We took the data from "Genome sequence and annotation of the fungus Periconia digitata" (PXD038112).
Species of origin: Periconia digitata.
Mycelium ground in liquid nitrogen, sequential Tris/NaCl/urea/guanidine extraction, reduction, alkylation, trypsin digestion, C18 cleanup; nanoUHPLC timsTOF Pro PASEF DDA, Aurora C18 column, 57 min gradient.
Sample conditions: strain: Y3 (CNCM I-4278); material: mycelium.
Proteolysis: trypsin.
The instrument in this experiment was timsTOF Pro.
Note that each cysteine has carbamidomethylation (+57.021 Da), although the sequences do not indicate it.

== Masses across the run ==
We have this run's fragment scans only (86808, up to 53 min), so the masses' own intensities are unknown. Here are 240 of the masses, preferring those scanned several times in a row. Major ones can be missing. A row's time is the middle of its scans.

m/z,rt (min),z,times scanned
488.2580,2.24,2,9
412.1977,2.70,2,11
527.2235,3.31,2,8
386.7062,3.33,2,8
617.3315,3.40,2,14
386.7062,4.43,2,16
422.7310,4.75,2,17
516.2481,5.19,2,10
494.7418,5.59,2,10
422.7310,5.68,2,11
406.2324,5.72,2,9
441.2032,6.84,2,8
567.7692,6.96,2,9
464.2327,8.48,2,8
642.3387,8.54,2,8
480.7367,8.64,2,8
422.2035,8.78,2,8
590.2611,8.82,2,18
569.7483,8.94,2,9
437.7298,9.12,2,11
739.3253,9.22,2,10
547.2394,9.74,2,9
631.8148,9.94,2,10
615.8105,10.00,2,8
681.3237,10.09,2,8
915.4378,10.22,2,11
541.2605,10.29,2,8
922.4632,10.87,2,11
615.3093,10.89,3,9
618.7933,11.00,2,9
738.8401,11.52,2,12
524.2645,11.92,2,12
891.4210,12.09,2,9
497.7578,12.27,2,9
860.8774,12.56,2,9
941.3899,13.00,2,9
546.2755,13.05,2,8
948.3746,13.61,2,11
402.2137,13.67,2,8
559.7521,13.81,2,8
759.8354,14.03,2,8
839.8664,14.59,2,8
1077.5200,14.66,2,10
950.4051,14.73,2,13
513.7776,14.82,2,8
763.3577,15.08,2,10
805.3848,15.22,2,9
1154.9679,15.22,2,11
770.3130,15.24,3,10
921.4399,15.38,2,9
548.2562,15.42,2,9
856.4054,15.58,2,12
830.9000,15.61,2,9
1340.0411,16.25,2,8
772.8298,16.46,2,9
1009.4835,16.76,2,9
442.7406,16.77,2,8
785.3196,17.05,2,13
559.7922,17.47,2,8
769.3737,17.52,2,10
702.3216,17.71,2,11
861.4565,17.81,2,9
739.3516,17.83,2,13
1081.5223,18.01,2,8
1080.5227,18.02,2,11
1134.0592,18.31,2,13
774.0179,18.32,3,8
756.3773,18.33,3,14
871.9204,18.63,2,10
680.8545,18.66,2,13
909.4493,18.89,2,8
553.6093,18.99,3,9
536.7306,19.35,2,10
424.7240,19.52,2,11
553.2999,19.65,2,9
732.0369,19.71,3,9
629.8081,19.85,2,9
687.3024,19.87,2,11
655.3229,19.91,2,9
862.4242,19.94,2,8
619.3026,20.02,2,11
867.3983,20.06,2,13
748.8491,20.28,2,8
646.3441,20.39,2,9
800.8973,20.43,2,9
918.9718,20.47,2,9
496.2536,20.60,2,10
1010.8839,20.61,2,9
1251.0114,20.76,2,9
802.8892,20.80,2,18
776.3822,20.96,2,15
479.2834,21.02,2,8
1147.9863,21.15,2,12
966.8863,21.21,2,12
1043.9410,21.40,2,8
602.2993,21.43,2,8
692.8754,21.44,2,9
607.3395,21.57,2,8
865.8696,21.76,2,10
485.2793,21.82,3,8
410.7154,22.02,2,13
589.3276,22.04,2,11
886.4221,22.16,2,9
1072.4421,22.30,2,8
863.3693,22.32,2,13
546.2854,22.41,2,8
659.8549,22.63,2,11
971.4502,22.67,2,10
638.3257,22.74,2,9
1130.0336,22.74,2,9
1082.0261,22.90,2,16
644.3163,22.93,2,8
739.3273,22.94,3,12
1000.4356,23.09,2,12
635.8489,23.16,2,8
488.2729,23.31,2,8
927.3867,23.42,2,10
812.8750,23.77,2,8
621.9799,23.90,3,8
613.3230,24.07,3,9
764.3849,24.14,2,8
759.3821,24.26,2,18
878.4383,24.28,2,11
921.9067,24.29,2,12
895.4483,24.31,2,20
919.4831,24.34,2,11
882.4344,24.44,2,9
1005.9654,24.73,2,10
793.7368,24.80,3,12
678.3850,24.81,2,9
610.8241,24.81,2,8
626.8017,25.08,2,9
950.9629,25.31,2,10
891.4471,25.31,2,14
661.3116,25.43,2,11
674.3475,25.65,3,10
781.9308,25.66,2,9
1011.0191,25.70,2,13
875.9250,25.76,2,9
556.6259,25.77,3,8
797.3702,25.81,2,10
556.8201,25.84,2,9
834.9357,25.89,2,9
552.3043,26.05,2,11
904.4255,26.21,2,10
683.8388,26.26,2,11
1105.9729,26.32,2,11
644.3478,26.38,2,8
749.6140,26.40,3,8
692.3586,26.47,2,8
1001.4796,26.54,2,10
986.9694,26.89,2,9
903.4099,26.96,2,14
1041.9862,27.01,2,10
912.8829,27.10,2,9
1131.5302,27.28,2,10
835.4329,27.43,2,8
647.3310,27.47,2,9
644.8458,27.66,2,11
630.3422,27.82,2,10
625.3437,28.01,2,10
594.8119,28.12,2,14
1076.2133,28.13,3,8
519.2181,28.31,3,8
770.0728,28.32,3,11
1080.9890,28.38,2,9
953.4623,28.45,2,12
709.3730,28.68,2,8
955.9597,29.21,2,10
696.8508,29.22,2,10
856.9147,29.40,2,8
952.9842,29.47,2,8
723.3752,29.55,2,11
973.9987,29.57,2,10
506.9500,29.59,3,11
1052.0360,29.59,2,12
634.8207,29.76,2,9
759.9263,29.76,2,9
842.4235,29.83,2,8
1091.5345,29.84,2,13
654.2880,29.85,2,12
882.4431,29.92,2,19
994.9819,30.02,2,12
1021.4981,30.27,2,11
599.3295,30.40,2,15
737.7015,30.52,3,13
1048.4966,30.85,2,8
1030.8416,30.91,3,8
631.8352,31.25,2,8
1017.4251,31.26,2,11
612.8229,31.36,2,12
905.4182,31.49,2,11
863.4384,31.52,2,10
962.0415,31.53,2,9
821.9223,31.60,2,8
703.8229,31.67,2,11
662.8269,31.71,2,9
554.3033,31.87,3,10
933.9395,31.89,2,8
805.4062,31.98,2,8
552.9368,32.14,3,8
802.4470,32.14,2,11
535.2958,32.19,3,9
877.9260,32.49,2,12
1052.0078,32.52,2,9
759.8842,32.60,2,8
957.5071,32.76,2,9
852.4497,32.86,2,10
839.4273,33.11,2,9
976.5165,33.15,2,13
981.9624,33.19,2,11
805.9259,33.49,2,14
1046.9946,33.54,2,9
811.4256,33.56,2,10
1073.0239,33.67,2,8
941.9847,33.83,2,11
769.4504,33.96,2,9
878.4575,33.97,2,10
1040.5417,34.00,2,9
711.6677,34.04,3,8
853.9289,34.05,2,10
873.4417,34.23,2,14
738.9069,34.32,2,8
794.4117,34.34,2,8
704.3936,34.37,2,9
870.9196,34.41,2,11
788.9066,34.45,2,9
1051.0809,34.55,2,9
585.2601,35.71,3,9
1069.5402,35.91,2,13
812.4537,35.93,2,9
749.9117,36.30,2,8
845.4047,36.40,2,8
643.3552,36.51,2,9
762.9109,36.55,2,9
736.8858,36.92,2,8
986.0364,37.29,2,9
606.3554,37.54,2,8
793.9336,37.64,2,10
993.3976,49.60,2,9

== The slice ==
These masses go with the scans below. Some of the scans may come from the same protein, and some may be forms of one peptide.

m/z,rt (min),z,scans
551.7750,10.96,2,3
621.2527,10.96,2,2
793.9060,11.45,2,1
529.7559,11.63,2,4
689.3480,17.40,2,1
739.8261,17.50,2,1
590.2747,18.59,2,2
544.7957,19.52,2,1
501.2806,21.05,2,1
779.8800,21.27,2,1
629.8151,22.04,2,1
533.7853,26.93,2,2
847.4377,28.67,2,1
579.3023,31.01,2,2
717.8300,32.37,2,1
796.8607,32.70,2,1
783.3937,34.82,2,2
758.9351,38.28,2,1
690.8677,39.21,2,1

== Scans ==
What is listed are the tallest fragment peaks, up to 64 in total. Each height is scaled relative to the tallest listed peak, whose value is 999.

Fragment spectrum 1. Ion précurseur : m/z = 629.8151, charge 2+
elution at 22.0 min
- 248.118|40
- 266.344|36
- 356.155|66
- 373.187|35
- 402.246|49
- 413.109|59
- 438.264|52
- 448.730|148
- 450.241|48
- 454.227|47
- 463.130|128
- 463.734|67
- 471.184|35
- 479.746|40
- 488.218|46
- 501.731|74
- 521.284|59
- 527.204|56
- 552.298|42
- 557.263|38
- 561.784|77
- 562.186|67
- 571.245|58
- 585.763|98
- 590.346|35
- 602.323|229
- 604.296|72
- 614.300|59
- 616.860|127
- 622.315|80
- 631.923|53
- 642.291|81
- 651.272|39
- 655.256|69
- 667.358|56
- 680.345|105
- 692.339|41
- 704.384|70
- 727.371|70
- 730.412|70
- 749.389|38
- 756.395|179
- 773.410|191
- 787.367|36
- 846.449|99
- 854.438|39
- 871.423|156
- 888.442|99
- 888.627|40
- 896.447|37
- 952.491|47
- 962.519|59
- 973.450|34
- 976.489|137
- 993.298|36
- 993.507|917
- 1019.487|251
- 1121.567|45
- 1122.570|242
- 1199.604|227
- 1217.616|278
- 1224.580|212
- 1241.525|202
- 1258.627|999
Assignment: HQPFGIEFQR
Conf.: 99%
Matched peaks:
448.730,y7²⁺
450.241,y3
680.345,b6
749.389,y6
896.447,y7
976.489,y8-NH3
993.507,y8
1121.567,y9
1258.627,precursor

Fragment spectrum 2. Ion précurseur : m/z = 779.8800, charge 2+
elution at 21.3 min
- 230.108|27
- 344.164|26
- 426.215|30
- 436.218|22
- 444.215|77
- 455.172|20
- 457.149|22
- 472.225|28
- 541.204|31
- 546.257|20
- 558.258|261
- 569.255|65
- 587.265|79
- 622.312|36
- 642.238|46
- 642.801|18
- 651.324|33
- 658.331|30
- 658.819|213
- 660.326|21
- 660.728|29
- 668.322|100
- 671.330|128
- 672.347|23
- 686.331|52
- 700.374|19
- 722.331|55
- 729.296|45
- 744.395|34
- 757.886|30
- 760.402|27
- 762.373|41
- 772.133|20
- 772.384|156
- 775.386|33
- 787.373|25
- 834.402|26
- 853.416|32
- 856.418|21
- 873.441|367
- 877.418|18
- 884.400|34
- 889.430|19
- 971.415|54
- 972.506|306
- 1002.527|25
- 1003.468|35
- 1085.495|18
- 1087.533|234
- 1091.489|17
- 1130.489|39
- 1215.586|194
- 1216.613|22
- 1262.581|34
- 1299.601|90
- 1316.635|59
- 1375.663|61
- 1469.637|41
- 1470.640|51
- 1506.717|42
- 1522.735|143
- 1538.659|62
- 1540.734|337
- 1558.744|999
Assignment: EITQDVTTINGPDR
Conf.: 99%
Matched peaks:
426.215,y4-H2O
444.215,y4
558.258,y5
569.255,b5-H2O
587.265,b5
658.331,a6
658.819,y12²⁺
668.322,b6-H2O
671.330,y6
686.331,b6
772.384,y7
787.373,b7
856.418,y8-NH3
873.441,y8
972.506,y9
1087.533,y10
1215.586,y11
1299.601,y12-NH3
1316.635,y12

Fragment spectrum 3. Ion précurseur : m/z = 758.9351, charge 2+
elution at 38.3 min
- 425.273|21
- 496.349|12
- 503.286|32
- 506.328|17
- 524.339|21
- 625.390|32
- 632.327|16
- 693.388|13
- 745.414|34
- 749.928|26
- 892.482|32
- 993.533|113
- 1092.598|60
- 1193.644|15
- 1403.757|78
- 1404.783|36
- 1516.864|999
Assignment: LPLTVTFLESGIAR
Conf.: 99%
Matched peaks:
425.273,b4
496.349,a5
503.286,y5
506.328,b5-H2O
524.339,b5
625.390,b6
632.327,y6
693.388,y13-H2O²⁺
745.414,y7
749.928,precursor-H2O²⁺
892.482,y8
993.533,y9
1092.598,y10
1193.644,y11
1516.864,precursor

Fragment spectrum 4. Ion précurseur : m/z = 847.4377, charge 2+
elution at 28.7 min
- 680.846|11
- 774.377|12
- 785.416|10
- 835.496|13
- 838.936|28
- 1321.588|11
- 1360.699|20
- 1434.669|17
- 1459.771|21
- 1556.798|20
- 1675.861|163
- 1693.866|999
Assignment: HPVPEPSDGELYLLK
Conf.: 90%
Matched peaks:
680.846,y12²⁺
774.377,b14²⁺
835.496,y7
838.936,precursor-NH3²⁺
1321.588,b12
1360.699,y12
1434.669,b13
1459.771,y13
1556.798,y14
1693.866,precursor

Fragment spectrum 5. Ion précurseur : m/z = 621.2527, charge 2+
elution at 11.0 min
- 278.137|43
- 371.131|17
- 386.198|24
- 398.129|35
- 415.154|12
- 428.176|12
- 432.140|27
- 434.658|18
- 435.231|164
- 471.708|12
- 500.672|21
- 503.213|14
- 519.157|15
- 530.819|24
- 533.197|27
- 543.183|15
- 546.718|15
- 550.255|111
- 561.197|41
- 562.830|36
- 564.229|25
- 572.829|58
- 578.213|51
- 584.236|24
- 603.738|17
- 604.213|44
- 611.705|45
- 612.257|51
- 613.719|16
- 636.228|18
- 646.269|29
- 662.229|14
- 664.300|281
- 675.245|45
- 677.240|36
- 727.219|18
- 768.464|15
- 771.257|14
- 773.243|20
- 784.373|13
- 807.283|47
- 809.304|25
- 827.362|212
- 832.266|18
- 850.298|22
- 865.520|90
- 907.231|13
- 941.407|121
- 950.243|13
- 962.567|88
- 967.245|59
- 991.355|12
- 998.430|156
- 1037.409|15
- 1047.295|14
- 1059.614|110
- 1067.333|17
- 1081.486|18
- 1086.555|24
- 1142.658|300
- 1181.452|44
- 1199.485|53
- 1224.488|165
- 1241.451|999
Assignment: GGEGNYNDPYR
Conf.: 99%
Matched peaks:
398.129,b5-NH3
415.154,b5
435.231,y3
550.255,y4
578.213,b6
584.236,y10-NH3²⁺
612.257,precursor-H2O²⁺
664.300,y5
807.283,b8
827.362,y6
941.407,y7
998.430,y8

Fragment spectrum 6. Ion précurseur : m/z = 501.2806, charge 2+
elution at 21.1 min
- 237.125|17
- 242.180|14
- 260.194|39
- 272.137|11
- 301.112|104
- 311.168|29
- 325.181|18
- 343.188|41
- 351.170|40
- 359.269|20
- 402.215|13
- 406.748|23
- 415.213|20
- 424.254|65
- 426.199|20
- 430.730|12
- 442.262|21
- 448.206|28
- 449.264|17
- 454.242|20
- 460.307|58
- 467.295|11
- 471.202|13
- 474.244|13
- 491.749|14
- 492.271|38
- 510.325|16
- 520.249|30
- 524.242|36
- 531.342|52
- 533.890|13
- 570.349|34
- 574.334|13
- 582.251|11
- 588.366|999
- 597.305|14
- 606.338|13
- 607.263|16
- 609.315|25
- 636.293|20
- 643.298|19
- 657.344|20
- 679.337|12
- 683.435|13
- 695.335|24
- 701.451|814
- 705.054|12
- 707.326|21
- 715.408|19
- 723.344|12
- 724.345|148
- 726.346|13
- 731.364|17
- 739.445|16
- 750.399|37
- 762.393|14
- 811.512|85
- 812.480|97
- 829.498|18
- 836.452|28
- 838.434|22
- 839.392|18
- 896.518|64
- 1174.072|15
Assignment: DGQLGATVLK
Conf.: 99%
Matched peaks:
260.194,y2
301.112,b3
359.269,y3
406.748,y8-NH3²⁺
460.307,y4
492.271,precursor-H2O²⁺
524.242,b6-H2O
531.342,y5
570.349,y6-H2O
588.366,y6
643.298,b7
683.435,y7-H2O
701.451,y7
724.345,b8-H2O
812.480,y8-NH3
829.498,y8
838.434,b9-NH3

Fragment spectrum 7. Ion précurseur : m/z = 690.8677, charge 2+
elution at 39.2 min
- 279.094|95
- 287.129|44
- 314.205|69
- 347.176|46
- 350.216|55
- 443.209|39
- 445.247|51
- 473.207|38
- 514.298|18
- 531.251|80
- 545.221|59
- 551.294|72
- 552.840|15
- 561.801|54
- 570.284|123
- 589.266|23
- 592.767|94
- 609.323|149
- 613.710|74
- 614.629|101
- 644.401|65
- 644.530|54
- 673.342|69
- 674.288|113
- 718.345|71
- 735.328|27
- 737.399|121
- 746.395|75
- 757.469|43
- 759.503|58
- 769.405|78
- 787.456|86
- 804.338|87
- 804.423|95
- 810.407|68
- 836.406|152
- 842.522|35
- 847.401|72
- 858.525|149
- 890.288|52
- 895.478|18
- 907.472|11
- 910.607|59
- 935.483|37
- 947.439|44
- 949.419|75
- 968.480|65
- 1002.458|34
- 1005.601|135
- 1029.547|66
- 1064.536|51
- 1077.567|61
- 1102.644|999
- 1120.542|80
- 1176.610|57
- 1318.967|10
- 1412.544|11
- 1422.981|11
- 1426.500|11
Assignment: YDPFTLVVALDK
Conf.: 99%
Matched peaks:
279.094,b2
314.205,int TLV
644.401,y6
757.469,y7
836.406,b7
858.525,y8
935.483,b8
1005.601,y9
1102.644,y10

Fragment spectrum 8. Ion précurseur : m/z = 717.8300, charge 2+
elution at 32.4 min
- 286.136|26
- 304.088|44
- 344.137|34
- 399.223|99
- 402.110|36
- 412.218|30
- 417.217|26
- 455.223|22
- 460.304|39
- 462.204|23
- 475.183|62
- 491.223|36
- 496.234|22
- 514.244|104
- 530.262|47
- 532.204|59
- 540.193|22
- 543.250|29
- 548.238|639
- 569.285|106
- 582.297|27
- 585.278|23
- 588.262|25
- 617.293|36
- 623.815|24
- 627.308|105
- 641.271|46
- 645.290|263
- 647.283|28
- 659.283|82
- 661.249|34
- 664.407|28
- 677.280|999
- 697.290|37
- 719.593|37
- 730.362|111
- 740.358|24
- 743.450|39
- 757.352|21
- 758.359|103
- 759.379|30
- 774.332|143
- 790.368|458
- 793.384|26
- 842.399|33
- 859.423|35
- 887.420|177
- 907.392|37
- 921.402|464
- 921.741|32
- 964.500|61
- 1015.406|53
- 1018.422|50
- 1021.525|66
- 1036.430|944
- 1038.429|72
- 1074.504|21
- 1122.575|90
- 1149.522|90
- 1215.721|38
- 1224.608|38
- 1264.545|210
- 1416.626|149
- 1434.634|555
Assignment: GLDIDMLEGGDSGR
Conf.: 99%
Matched peaks:
286.136,b3
399.223,b4
475.183,int DIDM
491.223,y5
496.234,b5-H2O
514.244,b5
548.238,y6
617.293,a6
645.290,b6
659.283,y7-H2O
677.280,y7
740.358,b7-H2O
790.368,y8
859.423,a8
887.420,b8
921.402,y9
1018.422,y10-H2O
1036.430,y10
1149.522,y11
1264.545,y12

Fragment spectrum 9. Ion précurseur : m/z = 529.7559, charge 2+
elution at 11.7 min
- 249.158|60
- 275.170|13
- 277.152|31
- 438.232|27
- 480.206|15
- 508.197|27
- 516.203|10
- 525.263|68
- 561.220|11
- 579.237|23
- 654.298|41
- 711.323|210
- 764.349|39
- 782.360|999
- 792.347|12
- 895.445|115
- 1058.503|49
Assignment: unassigned

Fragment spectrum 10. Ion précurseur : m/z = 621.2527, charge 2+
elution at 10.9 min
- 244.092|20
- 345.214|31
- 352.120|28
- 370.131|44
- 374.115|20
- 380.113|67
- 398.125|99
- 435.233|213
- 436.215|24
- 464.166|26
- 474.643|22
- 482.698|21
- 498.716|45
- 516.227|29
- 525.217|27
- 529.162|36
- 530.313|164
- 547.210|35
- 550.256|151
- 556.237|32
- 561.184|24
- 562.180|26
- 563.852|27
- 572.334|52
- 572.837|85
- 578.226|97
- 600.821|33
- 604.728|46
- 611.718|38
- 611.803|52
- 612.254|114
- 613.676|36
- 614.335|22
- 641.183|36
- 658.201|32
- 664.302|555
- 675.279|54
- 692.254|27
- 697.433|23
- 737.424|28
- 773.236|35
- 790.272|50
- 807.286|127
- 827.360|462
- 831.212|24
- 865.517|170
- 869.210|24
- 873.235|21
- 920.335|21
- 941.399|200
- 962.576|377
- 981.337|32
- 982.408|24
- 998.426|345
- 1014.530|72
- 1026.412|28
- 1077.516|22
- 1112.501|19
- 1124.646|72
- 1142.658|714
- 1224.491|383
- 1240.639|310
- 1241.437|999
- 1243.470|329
The same precursor as scan 5 and at about the same time. The peaks in common include scan 5's b6, b8, y3, y4, y5, y6, y7 and y8.
Assignment: GGEGNYNDPYR
Conf.: 99%
Matched peaks:
244.092,b3
398.125,b5-NH3
435.233,y3
550.256,y4
561.184,b6-NH3
578.226,b6
612.254,precursor-H2O²⁺
664.302,y5
692.254,b7
790.272,b8-NH3
807.286,b8
827.360,y6
941.399,y7
998.426,y8

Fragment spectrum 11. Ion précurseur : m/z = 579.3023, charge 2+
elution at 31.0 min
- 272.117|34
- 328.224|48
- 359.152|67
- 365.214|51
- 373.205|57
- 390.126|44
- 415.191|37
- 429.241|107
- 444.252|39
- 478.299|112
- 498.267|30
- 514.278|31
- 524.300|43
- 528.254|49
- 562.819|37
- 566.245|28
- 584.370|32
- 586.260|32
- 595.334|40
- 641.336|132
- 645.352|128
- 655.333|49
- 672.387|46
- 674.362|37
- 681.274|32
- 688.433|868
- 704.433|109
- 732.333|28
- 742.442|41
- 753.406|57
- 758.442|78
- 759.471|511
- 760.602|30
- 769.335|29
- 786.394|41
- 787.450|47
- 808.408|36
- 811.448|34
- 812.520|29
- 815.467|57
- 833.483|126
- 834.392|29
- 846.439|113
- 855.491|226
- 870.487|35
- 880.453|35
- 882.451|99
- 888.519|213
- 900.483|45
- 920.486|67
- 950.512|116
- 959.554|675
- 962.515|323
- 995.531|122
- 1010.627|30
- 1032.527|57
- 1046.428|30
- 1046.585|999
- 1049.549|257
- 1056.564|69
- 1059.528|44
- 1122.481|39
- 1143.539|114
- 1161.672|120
Assignment: not identified

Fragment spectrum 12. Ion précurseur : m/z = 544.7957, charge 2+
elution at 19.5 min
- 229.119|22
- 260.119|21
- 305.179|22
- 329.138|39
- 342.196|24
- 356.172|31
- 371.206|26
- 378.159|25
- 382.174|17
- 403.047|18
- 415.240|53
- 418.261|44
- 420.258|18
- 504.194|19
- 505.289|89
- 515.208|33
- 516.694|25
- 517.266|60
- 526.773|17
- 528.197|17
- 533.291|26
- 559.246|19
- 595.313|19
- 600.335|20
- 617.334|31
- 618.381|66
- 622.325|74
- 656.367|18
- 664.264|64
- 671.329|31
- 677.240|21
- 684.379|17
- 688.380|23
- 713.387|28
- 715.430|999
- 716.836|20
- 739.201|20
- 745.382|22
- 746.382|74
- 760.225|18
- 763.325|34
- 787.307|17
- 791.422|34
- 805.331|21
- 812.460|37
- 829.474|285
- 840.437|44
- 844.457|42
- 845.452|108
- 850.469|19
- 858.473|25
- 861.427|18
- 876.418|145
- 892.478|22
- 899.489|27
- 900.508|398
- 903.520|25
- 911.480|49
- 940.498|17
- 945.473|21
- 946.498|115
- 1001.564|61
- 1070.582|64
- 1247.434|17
Assignment: STANPLSLGTK
Conf.: 99%
Matched peaks:
260.119,b3
305.179,y3
415.240,y8²⁺
418.261,y4
505.289,y5
618.381,y6
671.329,b7
715.430,y7
812.460,y8-NH3
829.474,y8
900.508,y9
1001.564,y10

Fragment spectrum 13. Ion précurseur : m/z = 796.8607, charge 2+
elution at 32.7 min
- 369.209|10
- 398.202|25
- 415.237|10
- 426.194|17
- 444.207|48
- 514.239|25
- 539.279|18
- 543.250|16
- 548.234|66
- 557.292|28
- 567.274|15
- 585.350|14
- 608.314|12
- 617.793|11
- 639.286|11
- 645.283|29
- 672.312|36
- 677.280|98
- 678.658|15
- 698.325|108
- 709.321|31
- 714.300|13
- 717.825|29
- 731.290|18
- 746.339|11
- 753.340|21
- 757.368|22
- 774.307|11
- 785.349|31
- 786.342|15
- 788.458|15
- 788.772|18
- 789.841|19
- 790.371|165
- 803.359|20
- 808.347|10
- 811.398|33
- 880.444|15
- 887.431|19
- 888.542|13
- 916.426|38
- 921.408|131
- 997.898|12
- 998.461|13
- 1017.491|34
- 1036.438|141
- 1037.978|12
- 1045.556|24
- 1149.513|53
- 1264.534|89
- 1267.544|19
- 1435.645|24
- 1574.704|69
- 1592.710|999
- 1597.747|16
Against scan 8, the neutral mass is about 158.06 Da heavier. Shared peaks include scan 8's y6, y7, y8, y9, y10, y11 and y12. Moved by the same mass: scan 8's b3 to 444.207 (b5 here), b4 to 557.292 (b6 here), b5 to 672.312 (b7 here), b6 to 803.359 (b8 here).
Assignment: SAGLDIDMLEGGDSGR
Conf.: 99%
Matched peaks:
426.194,b5-H2O
444.207,b5
539.279,b6-H2O
548.234,y6
557.292,b6
672.312,b7
677.280,y7
709.321,y14-NH3²⁺
717.825,y14²⁺
753.340,y15²⁺
785.349,b8-H2O
790.371,y8
803.359,b8
916.426,b9
921.408,y9
1036.438,y10
1149.513,y11
1264.534,y12
1592.710,precursor

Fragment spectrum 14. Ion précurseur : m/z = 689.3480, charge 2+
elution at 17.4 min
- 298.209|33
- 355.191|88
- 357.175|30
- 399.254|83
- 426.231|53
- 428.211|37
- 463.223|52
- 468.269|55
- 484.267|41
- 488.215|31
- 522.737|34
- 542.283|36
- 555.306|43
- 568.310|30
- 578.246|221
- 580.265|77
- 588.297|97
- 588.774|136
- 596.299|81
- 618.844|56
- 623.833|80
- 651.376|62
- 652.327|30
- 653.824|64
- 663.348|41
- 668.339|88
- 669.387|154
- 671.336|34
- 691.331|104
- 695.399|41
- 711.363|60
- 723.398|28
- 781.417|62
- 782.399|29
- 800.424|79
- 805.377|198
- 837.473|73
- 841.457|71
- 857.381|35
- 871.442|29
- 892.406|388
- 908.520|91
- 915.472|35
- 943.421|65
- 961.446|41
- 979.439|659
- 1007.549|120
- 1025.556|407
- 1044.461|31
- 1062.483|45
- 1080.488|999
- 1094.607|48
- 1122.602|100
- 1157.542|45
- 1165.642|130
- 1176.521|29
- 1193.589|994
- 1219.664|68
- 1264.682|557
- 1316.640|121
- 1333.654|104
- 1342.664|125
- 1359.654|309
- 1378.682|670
Assignment: AILTSSNLDNSSR
Conf.: 99%
Matched peaks:
298.209,b3
399.254,b4
463.223,y4
555.306,b6-H2O
578.246,y5
588.774,y11-NH3²⁺
653.824,y12²⁺
691.331,y6
805.377,y7
892.406,y8
915.472,b9
961.446,y9-H2O
979.439,y9
1062.483,y10-H2O
1080.488,y10
1176.521,y11-NH3
1193.589,y11

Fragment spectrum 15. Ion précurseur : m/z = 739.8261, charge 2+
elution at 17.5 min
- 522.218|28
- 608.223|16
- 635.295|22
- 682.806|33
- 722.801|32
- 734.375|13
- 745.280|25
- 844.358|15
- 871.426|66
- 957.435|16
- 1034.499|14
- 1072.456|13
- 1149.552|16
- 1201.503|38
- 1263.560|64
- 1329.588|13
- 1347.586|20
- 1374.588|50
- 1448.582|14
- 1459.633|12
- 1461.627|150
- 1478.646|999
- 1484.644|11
Assignment: NTDNYHVIDEMK
Conf.: 99%
Matched peaks:
522.218,y4
608.223,b5
635.295,y5
682.806,y11²⁺
734.375,y6
745.280,b6
844.358,b7
871.426,y7
957.435,b8
1034.499,y8
1072.456,b9
1201.503,b10
1263.560,y10
1347.586,y11-NH3
1478.646,precursor

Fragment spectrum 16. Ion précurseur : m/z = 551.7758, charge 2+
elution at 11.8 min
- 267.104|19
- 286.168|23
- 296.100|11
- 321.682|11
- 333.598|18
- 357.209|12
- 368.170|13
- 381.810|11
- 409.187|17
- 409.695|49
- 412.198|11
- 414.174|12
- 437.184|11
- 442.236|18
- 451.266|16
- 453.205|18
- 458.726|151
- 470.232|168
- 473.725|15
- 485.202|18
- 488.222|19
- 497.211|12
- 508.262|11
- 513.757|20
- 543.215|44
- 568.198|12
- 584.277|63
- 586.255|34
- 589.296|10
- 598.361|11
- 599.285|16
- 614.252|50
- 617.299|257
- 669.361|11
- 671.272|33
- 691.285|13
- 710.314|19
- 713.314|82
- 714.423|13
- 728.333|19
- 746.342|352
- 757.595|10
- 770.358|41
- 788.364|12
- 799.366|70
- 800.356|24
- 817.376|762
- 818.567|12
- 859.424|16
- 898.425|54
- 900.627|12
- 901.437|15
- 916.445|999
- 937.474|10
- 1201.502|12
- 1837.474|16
Assignment: SVVAEFHEGK
Conf.: 99%
Matched peaks:
357.209,b4
414.174,int EFH
453.205,y4-NH3
458.726,y8²⁺
470.232,y4
508.262,y9²⁺
543.215,int EFHE
599.285,y5-H2O
617.299,y5
728.333,y6-H2O
746.342,y6
799.366,y7-H2O
800.356,y7-NH3
817.376,y7
916.445,y8

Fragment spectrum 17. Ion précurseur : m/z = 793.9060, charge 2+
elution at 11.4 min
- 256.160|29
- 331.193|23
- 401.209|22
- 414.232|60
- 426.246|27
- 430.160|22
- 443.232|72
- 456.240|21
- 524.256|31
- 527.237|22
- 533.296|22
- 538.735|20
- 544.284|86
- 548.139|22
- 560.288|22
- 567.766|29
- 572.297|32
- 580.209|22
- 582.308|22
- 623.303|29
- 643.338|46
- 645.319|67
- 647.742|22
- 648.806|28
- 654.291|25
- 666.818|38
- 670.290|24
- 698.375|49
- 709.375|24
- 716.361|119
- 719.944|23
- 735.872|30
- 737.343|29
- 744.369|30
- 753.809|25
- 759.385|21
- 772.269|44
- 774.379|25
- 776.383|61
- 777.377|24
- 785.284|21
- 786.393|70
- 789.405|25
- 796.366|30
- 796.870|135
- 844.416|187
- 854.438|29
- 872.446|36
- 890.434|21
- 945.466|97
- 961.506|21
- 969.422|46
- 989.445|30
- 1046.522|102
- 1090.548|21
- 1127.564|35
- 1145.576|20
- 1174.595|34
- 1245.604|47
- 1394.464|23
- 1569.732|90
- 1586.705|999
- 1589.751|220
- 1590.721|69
Assignment: unassigned

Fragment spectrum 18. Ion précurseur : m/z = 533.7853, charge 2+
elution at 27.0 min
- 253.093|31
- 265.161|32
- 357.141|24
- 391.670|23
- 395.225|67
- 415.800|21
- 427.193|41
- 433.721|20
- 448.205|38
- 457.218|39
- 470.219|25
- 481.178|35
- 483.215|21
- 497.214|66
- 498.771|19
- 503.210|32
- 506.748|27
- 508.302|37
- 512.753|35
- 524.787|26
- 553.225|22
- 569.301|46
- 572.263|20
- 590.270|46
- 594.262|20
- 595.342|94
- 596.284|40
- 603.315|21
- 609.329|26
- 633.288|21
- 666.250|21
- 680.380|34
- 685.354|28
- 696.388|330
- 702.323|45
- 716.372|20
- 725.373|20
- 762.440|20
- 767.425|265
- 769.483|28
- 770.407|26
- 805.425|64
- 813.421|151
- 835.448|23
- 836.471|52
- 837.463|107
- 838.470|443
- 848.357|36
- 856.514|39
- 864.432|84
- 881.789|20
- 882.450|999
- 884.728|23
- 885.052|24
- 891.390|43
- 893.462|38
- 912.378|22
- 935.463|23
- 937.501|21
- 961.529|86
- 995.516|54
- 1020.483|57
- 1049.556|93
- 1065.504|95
Assignment: ALDATSITFK
Conf.: 99%
Matched peaks:
395.225,y3
524.787,precursor-H2O²⁺
595.342,y5
696.388,y6
767.425,y7
864.432,y8-H2O
882.450,y8

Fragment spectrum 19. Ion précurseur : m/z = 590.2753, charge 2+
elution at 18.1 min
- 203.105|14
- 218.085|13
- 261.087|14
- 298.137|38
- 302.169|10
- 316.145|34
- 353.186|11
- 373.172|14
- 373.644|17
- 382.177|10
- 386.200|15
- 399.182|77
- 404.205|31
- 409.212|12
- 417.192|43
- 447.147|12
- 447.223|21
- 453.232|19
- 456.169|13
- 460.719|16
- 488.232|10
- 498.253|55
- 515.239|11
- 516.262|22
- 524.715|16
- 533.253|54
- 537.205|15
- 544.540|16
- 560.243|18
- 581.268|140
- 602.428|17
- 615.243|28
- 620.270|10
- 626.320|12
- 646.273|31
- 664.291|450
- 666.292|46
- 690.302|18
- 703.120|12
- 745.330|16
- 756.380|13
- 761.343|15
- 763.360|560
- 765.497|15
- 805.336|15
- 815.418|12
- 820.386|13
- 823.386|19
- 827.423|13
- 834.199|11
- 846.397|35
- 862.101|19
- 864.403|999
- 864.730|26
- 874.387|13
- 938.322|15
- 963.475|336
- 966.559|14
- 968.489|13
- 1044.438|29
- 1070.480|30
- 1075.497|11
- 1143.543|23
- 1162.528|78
Assignment: DTVTVMEEGAK
Conf.: 99%
Matched peaks:
261.087,int ME
298.137,b3-H2O
302.169,int TVT
316.145,b3
373.172,y7-H2O²⁺
382.177,y7²⁺
386.200,y4-H2O
399.182,b4-H2O
404.205,y4
417.192,b4
447.147,int MEEG
498.253,b5-H2O
515.239,y5-H2O
516.262,b5
533.253,y5
581.268,precursor-H2O²⁺
646.273,y6-H2O
664.291,y6
763.360,y7
846.397,y8-H2O
864.403,y8
963.475,y9

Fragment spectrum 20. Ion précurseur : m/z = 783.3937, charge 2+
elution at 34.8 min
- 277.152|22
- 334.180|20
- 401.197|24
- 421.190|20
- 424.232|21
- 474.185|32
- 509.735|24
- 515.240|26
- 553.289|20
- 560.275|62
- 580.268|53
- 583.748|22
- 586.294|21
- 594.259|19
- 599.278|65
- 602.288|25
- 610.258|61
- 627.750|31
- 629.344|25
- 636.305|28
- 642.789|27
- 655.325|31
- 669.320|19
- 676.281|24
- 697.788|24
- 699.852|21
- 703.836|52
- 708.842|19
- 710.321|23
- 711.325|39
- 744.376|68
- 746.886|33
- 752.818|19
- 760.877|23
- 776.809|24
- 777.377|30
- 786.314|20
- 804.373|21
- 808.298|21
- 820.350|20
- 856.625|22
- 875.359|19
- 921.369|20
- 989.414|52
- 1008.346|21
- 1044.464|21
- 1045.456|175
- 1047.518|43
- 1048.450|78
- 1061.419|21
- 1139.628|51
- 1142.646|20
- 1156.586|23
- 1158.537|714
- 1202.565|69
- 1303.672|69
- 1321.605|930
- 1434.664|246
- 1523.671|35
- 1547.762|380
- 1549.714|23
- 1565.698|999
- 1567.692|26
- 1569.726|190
Assignment: HPVPEPSDGELYLL
Conf.: 45%
Lower-ranked matches: another sequence or form - 55%
Matched peaks:
277.152,int LY
421.190,b8-H2O²⁺
560.275,b5
708.842,b13-H2O²⁺
744.376,b7
1045.456,b10
1158.537,b11
1321.605,b12
1434.664,b13

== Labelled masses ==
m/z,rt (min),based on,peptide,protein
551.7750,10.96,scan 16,SVVAEFHEGK,alpha-glucosidase (A0A9W4U7Z8)
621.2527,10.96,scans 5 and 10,GGEGNYNDPYR,alpha-glucosidase (A0A9W4U7Z8)
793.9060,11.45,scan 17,unknown,-
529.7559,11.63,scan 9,unknown,-
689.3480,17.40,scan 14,AILTSSNLDNSSR,alpha-glucosidase (A0A9W4U7Z8)
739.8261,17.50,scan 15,NTDNYHVIDEMK,alpha-glucosidase (A0A9W4U7Z8)
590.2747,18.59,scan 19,DTVTVMEEGAK,alpha-glucosidase (A0A9W4U7Z8)
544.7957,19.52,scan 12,STANPLSLGTK,alpha-glucosidase (A0A9W4U7Z8)
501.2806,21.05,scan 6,DGQLGATVLK,alpha-glucosidase (A0A9W4U7Z8)
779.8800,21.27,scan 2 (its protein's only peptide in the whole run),EITQDVTTINGPDR,Core Histone H2A/H2B/H3 domain-containing protein (A0A9W4UBT3) (rests on one peptide)
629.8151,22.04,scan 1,HQPFGIEFQR,alpha-glucosidase (A0A9W4U7Z8)
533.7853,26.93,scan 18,ALDATSITFK,alpha-glucosidase (A0A9W4U7Z8)
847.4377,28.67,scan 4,HPVPEPSDGELYLLK,Leo1-like protein (A0A9W4U4D4)
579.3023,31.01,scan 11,unknown,-
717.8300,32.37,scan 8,GLDIDMLEGGDSGR,Leo1-like protein (A0A9W4U4D4)
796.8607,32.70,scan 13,SAGLDIDMLEGGDSGR,Leo1-like protein (A0A9W4U4D4)
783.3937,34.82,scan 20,HPVPEPSDGELYLL (only a guess),"Leo1-like protein (A0A9W4U4D4), if the peptide is right"
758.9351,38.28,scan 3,LPLTVTFLESGIAR,alpha-glucosidase (A0A9W4U7Z8)
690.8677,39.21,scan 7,YDPFTLVVALDK,alpha-glucosidase (A0A9W4U7Z8)

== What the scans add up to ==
- Scans 1, 3, 5, 6, 7, 10, 12, 14, 15, 16, 18 and 19: 11 peptides of alpha-glucosidase (PDIGIT_LOCUS3088, A0A9W4U7Z8). These scans cover residues 67-86, 97-110, 181-190, 288-298, 350-360, 487-498, 840-851, 886-898, 930-940 and 947-956 of its 981 residues.
- Scans 4, 8 and 13: 3 peptides of Leo1-like protein (PDIGIT_LOCUS1159, A0A9W4U4D4). These scans cover residues 97-111 and 336-351 of its 457 residues. Scan 20 may belong here too.